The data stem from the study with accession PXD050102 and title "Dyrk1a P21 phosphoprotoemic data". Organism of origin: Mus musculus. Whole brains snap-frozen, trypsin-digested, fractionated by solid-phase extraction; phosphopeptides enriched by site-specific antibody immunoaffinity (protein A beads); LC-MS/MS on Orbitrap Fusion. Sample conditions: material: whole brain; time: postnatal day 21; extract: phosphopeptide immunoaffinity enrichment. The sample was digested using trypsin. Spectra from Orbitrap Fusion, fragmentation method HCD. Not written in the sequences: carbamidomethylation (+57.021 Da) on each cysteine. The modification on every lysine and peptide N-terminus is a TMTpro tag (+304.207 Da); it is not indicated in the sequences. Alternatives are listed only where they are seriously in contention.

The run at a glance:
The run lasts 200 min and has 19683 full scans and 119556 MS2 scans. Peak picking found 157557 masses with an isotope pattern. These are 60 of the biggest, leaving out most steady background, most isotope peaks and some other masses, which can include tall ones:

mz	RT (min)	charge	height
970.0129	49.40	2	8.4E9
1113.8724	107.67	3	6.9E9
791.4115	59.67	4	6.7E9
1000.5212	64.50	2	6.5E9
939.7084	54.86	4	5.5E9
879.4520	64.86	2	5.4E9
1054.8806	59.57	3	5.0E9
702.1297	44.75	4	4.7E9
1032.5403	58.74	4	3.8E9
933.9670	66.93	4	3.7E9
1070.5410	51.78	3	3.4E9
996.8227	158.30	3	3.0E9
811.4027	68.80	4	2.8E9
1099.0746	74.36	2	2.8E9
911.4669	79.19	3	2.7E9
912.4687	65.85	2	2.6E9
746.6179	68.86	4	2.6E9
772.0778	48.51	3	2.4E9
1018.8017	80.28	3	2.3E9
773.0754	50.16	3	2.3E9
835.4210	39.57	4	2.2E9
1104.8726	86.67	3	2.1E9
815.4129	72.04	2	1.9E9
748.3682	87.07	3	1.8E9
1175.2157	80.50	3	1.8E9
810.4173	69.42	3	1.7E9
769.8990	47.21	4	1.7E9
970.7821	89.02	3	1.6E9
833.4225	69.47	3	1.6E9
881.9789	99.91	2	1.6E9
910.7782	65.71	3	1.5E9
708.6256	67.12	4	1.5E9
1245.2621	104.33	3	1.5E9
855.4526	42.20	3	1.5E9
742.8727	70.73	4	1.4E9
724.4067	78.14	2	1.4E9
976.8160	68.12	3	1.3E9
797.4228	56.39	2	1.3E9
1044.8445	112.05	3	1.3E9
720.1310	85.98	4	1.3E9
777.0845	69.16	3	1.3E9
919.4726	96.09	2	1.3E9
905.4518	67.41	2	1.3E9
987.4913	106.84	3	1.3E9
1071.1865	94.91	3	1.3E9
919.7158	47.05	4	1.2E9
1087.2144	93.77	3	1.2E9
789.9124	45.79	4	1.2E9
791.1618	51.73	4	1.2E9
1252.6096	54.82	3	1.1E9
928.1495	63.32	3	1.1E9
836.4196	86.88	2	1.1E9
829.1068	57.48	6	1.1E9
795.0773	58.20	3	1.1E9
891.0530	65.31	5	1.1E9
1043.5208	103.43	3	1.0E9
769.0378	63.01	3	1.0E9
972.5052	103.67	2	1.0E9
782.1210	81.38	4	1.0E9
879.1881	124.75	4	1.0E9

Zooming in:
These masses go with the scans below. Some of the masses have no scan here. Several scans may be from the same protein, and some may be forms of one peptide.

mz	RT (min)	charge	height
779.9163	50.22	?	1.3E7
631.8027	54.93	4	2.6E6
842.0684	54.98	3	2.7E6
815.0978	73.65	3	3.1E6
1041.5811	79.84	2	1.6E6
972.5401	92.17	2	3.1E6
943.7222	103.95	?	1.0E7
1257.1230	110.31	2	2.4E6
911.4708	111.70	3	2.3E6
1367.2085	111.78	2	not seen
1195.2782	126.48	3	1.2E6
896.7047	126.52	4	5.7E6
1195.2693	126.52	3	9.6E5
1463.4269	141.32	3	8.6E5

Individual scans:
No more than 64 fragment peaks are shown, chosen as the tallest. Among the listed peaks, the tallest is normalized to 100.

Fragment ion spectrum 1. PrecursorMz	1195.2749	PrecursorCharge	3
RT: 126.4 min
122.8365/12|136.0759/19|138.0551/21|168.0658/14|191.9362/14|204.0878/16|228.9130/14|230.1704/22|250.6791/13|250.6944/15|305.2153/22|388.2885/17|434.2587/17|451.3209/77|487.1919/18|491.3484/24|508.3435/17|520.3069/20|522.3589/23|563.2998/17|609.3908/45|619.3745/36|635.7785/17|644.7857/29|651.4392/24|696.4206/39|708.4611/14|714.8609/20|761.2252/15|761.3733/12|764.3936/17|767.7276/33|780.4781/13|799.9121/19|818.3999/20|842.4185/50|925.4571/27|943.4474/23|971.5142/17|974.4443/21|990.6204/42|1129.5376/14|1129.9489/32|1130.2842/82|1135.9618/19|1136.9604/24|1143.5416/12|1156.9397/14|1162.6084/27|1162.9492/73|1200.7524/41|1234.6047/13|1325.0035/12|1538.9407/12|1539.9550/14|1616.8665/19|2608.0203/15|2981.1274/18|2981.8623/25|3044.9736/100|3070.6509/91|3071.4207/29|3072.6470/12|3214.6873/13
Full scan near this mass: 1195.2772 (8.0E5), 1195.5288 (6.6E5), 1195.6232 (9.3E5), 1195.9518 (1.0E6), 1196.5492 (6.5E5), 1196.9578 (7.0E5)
Possible peptides:
1) EEHQDISSLDRS(+79.97)PS(+79.97)PQLPLPIESIK, likely
2) EEHQDIS(+79.97)SLDRSPS(+79.97)PQLPLPIESIK, long shot
The doubt is over which residue is modified.
Source protein: Lethal(3)malignant brain tumor-like protein 2 (L3mbtl2, P59178)
Peak labels for the leading candidate: 451.3209 (y1); 651.4392 (y3); 780.4781 (y4); 990.6204 (y6); 1200.7524 (y8); 1538.9407 (y11); 434.2587 (b1); 563.2998 (b2); 943.4474 (b5); 842.4185 (b12-H3PO4++); 974.4443 (b14-H3PO4++); 1162.6084 (parent-H3PO4+++); 305.2153 (intact tag); 1162.9492 (parent-H3PO4+++ isotope); 1539.9550 (y11 isotope)

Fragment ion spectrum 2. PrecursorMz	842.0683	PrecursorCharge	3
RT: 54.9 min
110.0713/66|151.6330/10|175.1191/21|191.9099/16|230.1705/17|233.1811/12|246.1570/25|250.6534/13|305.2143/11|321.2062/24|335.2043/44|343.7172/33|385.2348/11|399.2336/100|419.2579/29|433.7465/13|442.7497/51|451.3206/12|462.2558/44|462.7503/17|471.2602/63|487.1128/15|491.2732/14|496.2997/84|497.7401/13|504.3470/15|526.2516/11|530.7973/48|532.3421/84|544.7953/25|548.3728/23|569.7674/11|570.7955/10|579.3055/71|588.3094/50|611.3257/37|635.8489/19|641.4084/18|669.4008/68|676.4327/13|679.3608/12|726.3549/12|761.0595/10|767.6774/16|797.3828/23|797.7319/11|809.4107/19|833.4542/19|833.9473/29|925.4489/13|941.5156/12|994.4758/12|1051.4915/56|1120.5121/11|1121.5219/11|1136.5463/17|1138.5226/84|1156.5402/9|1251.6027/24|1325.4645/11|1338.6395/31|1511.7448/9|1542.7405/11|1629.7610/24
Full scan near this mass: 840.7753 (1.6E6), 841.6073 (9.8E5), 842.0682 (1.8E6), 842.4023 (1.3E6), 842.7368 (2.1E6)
Possible peptides:
1) NLHQSGFSLSGS(+79.97)QADDHIAR, near certain
Source protein: Dihydropyrimidinase-related protein 4 (Dpysl4, O35098)
Peak labels: 175.1191 (y1); 246.1570 (y2); 496.2997 (y4); 611.3257 (y5); 726.3549 (y6); 925.4489 (y8); 419.2579 (b1); 532.3421 (b2); 669.4008 (b3); 335.2043 (b3++); 399.2336 (b4++); 442.7497 (b5++); 941.5156 (b6); 471.2602 (b6++); 544.7953 (b7++); 588.3094 (b8++); 994.4758 (y9-H3PO4); 497.7401 (y9-H3PO4++); 1051.4915 (y10-H3PO4); 526.2516 (y10-H3PO4++); 1138.5226 (y11-H3PO4); 569.7674 (y11-H3PO4++); 1251.6027 (y12-H3PO4); 1338.6395 (y13-H3PO4); 1542.7405 (y15-H3PO4); 1629.7610 (y16-H3PO4); 433.7465 (b5-H2O++); 462.2558 (b6-H2O++); 462.7503 (b6-NH3++); 579.3055 (b8-H2O++); 635.8489 (b9-H2O++); 679.3608 (b10-H2O++); 504.3470 (a2); 641.4084 (a3); 809.4107 (parent-H3PO4+++); 110.0713 (immonium H); 305.2143 (intact tag)

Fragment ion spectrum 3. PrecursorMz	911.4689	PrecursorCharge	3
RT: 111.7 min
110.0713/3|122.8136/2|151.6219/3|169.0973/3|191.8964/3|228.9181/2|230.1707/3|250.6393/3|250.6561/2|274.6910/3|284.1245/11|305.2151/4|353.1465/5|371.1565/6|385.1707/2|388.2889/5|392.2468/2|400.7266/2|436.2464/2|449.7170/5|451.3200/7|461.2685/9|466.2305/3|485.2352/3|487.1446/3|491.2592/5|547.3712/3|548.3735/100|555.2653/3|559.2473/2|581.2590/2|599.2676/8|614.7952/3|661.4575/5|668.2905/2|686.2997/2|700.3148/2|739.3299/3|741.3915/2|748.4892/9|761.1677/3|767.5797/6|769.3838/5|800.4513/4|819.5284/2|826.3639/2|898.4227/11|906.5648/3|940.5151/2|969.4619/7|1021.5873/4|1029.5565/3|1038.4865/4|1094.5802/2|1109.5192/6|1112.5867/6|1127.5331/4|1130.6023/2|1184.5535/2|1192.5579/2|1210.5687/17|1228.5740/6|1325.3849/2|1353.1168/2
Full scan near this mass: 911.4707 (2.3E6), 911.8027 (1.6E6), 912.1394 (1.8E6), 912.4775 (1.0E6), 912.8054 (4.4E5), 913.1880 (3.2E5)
Possible peptides:
1) SS(+79.97)PLEASATPADSLDSASLPK, near certain
Source protein: Rab proteins geranylgeranyltransferase component A 2 (Chml, Q9QZD5)
Peak labels: 451.3200 (y1); 548.3735 (y2); 274.6910 (y2++); 661.4575 (y3); 748.4892 (y4); 819.5284 (y5); 906.5648 (y6); 1021.5873 (y7); 392.2468 (b1); 559.2473 (b2); 769.3838 (b4); 898.4227 (b5); 969.4619 (b6); 1127.5331 (b8); 1228.5740 (b9); 461.2685 (b2-H3PO4); 800.4513 (b5-H3PO4); 1038.4865 (b7-H2O); 1029.5565 (b8-H3PO4); 1109.5192 (b8-H2O); 1130.6023 (b9-H3PO4); 1210.5687 (b9-H2O); 741.3915 (a4); 169.0973 (int PA); 284.1245 (int PAD); 371.1565 (int PADS); 385.1707 (int TPAD); 599.2676 (int PADSLD); 305.2151 (intact tag)

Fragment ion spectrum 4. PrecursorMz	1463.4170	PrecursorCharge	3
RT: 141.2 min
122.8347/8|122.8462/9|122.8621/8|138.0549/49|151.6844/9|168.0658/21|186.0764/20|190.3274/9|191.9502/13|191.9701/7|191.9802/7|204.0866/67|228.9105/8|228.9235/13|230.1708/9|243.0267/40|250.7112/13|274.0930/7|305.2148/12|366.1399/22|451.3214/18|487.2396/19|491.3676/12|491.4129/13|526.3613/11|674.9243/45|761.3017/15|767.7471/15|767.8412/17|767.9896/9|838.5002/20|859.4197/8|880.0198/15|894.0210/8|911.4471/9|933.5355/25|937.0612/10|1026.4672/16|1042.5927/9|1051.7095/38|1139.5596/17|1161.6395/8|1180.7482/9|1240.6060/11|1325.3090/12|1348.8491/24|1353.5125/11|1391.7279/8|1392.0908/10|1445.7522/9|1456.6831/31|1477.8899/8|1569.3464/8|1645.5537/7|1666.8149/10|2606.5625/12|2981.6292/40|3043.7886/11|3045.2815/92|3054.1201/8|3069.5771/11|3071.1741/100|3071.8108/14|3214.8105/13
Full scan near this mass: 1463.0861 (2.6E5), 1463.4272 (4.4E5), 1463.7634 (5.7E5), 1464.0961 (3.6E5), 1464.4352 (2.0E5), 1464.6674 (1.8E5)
Possible peptides:
1) GGFTEDDLTTDPLLSTS(+79.97)PSVIT(+79.97)PTEPAEPAKK via the M+1 peak, toss-up
2) GGFTEDDLTTDPLLSTSPS(+79.97)VIT(+79.97)PTEPAEPAKK via the M+1 peak, long shot
The doubt is over which residue is modified.
Source protein: Microtubule-associated protein 9 (Map9, Q3TRR0), if the peptide is right
Peak labels for the leading candidate: 451.3214 (y1); 1051.7095 (y4); 526.3613 (y4++); 1180.7482 (y5); 1348.8491 (y7); 674.9243 (y7++); 1477.8899 (y8); 838.5002 (y10++); 911.4471 (b6); 1026.4672 (b7); 1139.5596 (b8); 1240.6060 (b9); 1456.6831 (b11); 1666.8149 (b13); 880.0198 (y11-H3PO4++); 1161.6395 (y16-H3PO4++); 305.2148 (intact tag)

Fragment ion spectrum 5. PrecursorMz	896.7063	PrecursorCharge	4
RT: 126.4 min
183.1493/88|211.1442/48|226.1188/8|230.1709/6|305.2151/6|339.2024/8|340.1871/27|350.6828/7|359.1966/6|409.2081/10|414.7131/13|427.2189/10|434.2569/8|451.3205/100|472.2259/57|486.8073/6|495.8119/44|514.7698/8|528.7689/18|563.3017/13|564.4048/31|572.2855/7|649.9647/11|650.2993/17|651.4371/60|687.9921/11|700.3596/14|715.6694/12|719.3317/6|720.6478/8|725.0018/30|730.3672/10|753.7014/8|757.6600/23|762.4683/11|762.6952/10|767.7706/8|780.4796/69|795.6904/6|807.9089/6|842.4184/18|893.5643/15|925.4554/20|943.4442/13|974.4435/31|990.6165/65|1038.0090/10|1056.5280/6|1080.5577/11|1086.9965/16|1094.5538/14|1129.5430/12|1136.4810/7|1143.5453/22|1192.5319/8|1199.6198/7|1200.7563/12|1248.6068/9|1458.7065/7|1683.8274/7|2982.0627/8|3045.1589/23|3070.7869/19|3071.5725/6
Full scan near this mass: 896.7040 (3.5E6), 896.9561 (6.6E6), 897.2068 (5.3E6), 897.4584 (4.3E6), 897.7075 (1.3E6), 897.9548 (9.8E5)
Possible peptides:
1) EEHQDISSLDRS(+79.97)PS(+79.97)PQLPLPIESIK, near certain
Source protein: Lethal(3)malignant brain tumor-like protein 2 (L3mbtl2, P59178)
Peak labels: 451.3205 (y1); 564.4048 (y2); 651.4371 (y3); 780.4796 (y4); 893.5643 (y5); 990.6165 (y6); 495.8119 (y6++); 1200.7563 (y8); 434.2569 (b1); 563.3017 (b2); 700.3596 (b3); 350.6828 (b3++); 414.7131 (b4++); 943.4442 (b5); 472.2259 (b5++); 1056.5280 (b6); 528.7689 (b6++); 572.2855 (b7++); 1458.7065 (b10); 807.9089 (b11++); 757.6600 (b16+++); 1192.5319 (b17++); 762.4683 (y4-H2O); 486.8073 (y6-H2O++); 1683.8274 (b12-H3PO4); 842.4184 (b12-H3PO4++); 974.4435 (b14-H3PO4++); 1086.9965 (b16-H3PO4++); 1248.6068 (b19-H3PO4++); 183.1493 (int LP-CO); 211.1442 (int LP); 226.1188 (int PQ); 339.2024 (int PQL); 340.1871 (int PIE); 427.2189 (int PIES); 305.2151 (intact tag)

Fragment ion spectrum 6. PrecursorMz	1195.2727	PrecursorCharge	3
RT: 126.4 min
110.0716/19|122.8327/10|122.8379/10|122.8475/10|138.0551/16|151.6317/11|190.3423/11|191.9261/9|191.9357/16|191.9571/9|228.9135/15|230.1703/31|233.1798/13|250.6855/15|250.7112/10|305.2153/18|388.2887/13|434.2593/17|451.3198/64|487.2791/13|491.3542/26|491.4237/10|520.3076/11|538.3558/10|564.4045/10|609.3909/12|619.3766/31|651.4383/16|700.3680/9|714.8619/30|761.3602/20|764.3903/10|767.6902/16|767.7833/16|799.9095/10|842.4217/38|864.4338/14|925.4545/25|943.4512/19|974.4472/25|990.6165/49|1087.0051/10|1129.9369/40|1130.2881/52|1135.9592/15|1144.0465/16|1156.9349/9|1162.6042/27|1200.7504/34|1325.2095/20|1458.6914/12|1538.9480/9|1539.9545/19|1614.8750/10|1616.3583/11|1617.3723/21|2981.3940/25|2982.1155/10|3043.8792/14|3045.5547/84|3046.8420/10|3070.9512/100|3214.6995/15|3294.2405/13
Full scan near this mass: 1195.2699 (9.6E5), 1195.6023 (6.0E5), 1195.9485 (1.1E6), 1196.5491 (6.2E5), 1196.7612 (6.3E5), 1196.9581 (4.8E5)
The same neutral mass as scan 5, in a different charge state and at about the same time. The peaks in common include that scan's b3, b5, b10, y1, y2, y3, y6 and y8.
Possible peptides:
1) EEHQDISSLDRS(+79.97)PS(+79.97)PQLPLPIESIK, very likely
Source protein: Lethal(3)malignant brain tumor-like protein 2 (L3mbtl2, P59178)
Peak labels: 451.3198 (y1); 564.4045 (y2); 651.4383 (y3); 990.6165 (y6); 1200.7504 (y8); 1538.9480 (y11); 434.2593 (b1); 700.3680 (b3); 943.4512 (b5); 1458.6914 (b10); 842.4217 (b12-H3PO4++); 974.4472 (b14-H3PO4++); 1087.0051 (b16-H3PO4++); 1162.6042 (parent-H3PO4+++); 110.0716 (immonium H); 305.2153 (intact tag)

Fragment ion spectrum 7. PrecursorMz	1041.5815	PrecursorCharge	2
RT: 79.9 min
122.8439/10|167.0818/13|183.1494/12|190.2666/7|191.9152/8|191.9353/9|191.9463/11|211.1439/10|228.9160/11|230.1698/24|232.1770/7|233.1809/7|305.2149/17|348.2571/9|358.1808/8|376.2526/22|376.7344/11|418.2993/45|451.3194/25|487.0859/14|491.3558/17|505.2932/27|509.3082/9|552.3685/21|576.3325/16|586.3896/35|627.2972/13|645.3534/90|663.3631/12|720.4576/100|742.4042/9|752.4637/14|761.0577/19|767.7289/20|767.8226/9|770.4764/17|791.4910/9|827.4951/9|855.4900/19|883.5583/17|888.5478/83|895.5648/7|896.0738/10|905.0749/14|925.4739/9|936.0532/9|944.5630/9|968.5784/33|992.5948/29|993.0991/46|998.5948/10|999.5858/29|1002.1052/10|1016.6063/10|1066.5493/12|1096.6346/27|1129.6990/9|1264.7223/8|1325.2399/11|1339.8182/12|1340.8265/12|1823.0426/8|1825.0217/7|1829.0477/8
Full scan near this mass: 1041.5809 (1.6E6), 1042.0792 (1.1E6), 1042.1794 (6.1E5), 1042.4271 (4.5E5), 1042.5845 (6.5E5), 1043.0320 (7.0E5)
Possible peptides:
1) AEAS(+79.97)PIIQPAPATK, near certain
Source protein: Ubiquitin carboxyl-terminal hydrolase 8 (Usp8, Q80U87)
Peak labels: 451.3194 (y1); 552.3685 (y2); 720.4576 (y4); 791.4910 (y5); 888.5478 (y6); 1016.6063 (y7); 1129.6990 (y8); 1339.8182 (y10); 376.2526 (b1); 505.2932 (b2); 576.3325 (b3); 1066.5493 (b7); 998.5948 (y7-H2O); 999.5858 (y7-NH3); 645.3534 (b4-H3PO4); 742.4042 (b5-H3PO4); 855.4900 (b6-H3PO4); 968.5784 (b7-H3PO4); 1096.6346 (b8-H3PO4); 1264.7223 (b10-H3PO4); 348.2571 (a1); 992.5948 (parent-H3PO4++); 183.1494 (int PI-CO); 211.1439 (int PI); 305.2149 (intact tag); 993.0991 (parent-H3PO4++ isotope); 1340.8265 (y10 isotope)

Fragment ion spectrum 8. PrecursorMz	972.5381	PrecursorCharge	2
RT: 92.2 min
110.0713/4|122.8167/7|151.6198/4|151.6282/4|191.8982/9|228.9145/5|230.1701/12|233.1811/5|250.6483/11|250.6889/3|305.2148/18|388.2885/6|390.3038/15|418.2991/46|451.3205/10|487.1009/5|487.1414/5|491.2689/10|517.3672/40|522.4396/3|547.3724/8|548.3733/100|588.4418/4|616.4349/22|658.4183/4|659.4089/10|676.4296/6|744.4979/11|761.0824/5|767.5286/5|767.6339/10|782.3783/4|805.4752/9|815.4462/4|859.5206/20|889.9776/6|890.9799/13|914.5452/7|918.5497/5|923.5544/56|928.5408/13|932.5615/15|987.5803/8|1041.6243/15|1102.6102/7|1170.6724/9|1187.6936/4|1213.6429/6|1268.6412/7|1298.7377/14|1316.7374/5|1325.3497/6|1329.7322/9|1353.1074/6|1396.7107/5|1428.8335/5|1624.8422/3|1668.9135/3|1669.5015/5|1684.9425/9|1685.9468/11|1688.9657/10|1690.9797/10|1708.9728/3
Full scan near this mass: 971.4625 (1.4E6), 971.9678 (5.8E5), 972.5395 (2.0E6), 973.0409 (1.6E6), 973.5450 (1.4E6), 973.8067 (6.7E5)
Possible peptides:
1) LVVQDS(+79.97)IEQPK, near certain
Source protein: Rab proteins geranylgeranyltransferase component A 2 (Chml, Q9QZD5)
Peak labels: 451.3205 (y1); 548.3733 (y2); 676.4296 (y3); 805.4752 (y4); 918.5497 (y5); 418.2991 (b1); 517.3672 (b2); 616.4349 (b3); 744.4979 (b4); 859.5206 (b5); 1268.6412 (b8); 1396.7107 (b9); 658.4183 (y3-H2O); 659.4089 (y3-NH3); 987.5803 (y6-H3PO4); 1102.6102 (y7-H3PO4); 1329.7322 (y9-H3PO4); 928.5408 (b6-H3PO4); 1041.6243 (b7-H3PO4); 1170.6724 (b8-H3PO4); 1298.7377 (b9-H3PO4); 390.3038 (a1); 588.4418 (a3); 923.5544 (parent-H3PO4++); 305.2148 (intact tag)

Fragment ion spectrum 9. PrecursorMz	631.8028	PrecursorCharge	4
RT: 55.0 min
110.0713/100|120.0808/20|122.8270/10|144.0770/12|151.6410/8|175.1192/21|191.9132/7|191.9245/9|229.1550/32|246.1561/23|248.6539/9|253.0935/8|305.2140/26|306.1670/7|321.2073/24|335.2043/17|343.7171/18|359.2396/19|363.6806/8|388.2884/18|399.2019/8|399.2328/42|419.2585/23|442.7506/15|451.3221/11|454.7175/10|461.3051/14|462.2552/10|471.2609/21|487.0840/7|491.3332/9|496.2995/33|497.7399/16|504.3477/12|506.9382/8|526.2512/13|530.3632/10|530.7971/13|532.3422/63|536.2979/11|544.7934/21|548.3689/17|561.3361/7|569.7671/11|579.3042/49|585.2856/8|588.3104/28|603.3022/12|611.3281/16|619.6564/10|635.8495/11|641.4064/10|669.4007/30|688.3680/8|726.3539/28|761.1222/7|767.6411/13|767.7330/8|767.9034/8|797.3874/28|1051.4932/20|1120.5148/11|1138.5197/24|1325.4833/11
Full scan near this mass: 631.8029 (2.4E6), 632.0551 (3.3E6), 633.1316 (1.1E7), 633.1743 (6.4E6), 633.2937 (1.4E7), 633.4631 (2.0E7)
Same neutral mass as scan 2, at another charge and at about the same time. The peaks in common include scan 2's b6++, b7++, b8++, y1, y2, y4, y5 and y6.
Possible peptides:
1) NLHQSGFSLSGS(+79.97)QADDHIAR, near certain
Source protein: Dihydropyrimidinase-related protein 4 (Dpysl4, O35098)
Peak labels: 175.1192 (y1); 246.1561 (y2); 359.2396 (y3); 496.2995 (y4); 248.6539 (y4++); 611.3281 (y5); 306.1670 (y5++); 726.3539 (y6); 363.6806 (y6++); 797.3874 (y7); 399.2019 (y7++); 419.2585 (b1); 532.3422 (b2); 669.4007 (b3); 335.2043 (b3++); 399.2328 (b4++); 442.7506 (b5++); 471.2609 (b6++); 544.7934 (b7++); 588.3104 (b8++); 688.3680 (b10++); 454.7175 (y8-NH3++); 497.7399 (y9-H3PO4++); 1051.4932 (y10-H3PO4); 526.2512 (y10-H3PO4++); 1138.5197 (y11-H3PO4); 569.7671 (y11-H3PO4++); 462.2552 (b6-H2O++); 579.3042 (b8-H2O++); 635.8495 (b9-H2O++); 504.3477 (a2); 641.4064 (a3); 253.0935 (int DH); 110.0713 (immonium H); 120.0808 (immonium F); 305.2140 (intact tag)

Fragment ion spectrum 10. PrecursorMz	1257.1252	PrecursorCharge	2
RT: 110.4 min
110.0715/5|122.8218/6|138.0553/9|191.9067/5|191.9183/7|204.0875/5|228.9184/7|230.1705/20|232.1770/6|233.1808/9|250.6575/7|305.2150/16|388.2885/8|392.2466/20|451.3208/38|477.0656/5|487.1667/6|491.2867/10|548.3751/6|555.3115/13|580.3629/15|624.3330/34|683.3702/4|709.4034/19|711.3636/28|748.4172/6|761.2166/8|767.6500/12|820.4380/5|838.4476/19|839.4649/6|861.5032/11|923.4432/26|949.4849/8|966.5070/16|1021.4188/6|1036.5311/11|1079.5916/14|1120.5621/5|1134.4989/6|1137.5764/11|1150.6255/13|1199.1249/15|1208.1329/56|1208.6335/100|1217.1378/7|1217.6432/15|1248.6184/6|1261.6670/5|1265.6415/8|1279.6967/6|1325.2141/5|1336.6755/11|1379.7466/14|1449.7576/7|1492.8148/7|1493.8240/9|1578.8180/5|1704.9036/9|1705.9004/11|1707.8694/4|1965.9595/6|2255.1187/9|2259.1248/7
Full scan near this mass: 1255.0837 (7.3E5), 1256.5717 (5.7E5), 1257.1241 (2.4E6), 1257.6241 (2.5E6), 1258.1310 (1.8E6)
Possible peptides:
1) SYSS(+79.97)PDITQALQEEEK, toss-up
2) SYS(+79.97)SPDITQALQEEEK, long shot
The doubt is over which residue is modified.
Source protein: Ubiquitin carboxyl-terminal hydrolase 8 (Usp8, Q80U87)
Peak labels for the leading candidate: 451.3208 (y1); 580.3629 (y2); 709.4034 (y3); 838.4476 (y4); 966.5070 (y5); 1079.5916 (y6); 1150.6255 (y7); 1379.7466 (y9); 1492.8148 (y10); 1704.9036 (y12); 392.2466 (b1); 555.3115 (b2); 1021.4188 (b6); 1134.4989 (b7); 820.4380 (y4-H2O); 949.4849 (y5-NH3); 1261.6670 (y8-NH3); 624.3330 (b3-H2O); 711.3636 (b4-H3PO4); 923.4432 (b6-H3PO4); 1036.5311 (b7-H3PO4); 1137.5764 (b8-H3PO4); 1265.6415 (b9-H3PO4); 1336.6755 (b10-H3PO4); 1449.7576 (b11-H3PO4); 1208.1329 (parent-H3PO4++); 1248.6184 (parent-NH3++); 305.2150 (intact tag); 1208.6335 (parent-H3PO4++ isotope); 1493.8240 (y10 isotope); 1705.9004 (y12 isotope)

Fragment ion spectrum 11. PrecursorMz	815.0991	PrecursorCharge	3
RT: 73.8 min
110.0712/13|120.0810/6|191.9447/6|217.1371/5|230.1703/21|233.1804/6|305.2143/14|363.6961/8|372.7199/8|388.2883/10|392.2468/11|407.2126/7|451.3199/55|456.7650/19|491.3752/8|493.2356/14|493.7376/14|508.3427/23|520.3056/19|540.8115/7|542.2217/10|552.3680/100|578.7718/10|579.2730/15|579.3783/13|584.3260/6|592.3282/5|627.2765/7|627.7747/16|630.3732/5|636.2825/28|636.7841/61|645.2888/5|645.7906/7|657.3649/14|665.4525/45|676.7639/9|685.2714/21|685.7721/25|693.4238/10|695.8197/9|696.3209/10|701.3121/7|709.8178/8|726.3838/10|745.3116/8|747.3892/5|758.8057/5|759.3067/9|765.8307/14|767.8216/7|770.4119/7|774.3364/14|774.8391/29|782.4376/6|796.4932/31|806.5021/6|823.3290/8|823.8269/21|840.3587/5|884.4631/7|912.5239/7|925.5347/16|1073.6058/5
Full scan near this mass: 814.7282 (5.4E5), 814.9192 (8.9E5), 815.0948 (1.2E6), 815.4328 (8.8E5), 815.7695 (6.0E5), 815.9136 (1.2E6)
Possible peptides:
1) RPADVS(+79.97)PASVSGELNAGK, near certain
Source protein: Ubiquitin carboxyl-terminal hydrolase 8 (Usp8, Q80U87)
Peak labels: 451.3199 (y1); 508.3427 (y2); 579.3783 (y3); 693.4238 (y4); 806.5021 (y5); 372.7199 (b4++); 912.5239 (b6-H3PO4); 456.7650 (b6-H3PO4++); 540.8115 (b8-H3PO4++); 584.3260 (b9-H3PO4++); 770.4119 (b13-H3PO4++); 782.4376 (parent-H3PO4+++); 305.2143 (intact tag)

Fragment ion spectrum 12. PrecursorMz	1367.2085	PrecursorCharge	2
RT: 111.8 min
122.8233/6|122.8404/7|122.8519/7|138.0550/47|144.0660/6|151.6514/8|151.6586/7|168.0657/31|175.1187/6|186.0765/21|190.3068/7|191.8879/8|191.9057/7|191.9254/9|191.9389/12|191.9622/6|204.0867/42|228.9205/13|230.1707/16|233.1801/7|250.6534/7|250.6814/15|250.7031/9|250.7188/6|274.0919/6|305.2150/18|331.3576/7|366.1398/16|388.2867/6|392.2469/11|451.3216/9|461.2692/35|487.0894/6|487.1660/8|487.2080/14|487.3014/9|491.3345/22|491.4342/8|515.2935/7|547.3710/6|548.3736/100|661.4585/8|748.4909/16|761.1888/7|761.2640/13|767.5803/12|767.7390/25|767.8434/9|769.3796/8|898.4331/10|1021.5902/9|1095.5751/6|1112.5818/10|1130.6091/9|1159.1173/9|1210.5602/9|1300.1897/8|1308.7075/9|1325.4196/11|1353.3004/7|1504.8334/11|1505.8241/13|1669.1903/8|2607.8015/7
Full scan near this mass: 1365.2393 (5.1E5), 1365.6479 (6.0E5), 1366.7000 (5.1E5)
Possible peptides:
1) SS(+79.97)PLEASATPADSLDSASLPK via the M+1 peak, very likely
Source protein: Rab proteins geranylgeranyltransferase component A 2 (Chml, Q9QZD5)
Peak labels: 451.3216 (y1); 548.3736 (y2); 661.4585 (y3); 748.4909 (y4); 1021.5902 (y7); 1504.8334 (y12); 392.2469 (b1); 769.3796 (b4); 898.4331 (b5); 461.2692 (b2-H3PO4); 1130.6091 (b9-H3PO4); 1210.5602 (b9-H2O); 305.2150 (intact tag); 1505.8241 (y12 isotope)

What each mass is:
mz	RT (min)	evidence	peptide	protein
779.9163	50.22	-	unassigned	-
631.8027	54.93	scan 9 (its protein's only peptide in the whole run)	NLHQSGFSLSGS(+79.97)QADDHIAR	Dpysl4 (rests on one peptide)
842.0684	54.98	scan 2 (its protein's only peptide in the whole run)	NLHQSGFSLSGS(+79.97)QADDHIAR	Dpysl4 (rests on one peptide)
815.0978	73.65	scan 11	RPADVS(+79.97)PASVSGELNAGK	Usp8
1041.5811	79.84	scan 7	AEAS(+79.97)PIIQPAPATK	Usp8
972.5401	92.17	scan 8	LVVQDS(+79.97)IEQPK	Chml
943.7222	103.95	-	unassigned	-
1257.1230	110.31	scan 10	SYSS(+79.97)PDITQALQEEEK (site uncertain)	Usp8
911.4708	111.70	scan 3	SS(+79.97)PLEASATPADSLDSASLPK	Chml
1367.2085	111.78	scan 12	SS(+79.97)PLEASATPADSLDSASLPK via the M+1 peak	Chml
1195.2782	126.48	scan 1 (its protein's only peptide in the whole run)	EEHQDISSLDRS(+79.97)PS(+79.97)PQLPLPIESIK (site uncertain)	L3mbtl2 (rests on one peptide)
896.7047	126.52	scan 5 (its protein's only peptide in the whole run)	EEHQDISSLDRS(+79.97)PS(+79.97)PQLPLPIESIK	L3mbtl2 (rests on one peptide)
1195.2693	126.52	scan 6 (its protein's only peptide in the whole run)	EEHQDISSLDRS(+79.97)PS(+79.97)PQLPLPIESIK	L3mbtl2 (rests on one peptide)
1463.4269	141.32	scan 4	GGFTEDDLTTDPLLSTS(+79.97)PSVIT(+79.97)PTEPAEPAKK via the M+1 peak (uncertain)	Map9, if the peptide is right

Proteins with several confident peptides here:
- Scans 3, 8 and 12: 2 peptides of Rab proteins geranylgeranyltransferase component A 2 (Chml, Q9QZD5). These scans cover residues 122-142 and 202-212 of its 621 residues.
- Scans 7, 10 and 11: 3 peptides of Ubiquitin carboxyl-terminal hydrolase 8 (Usp8, Q80U87). These scans cover residues 389-402, 575-592 and 678-693 of its 1080 residues.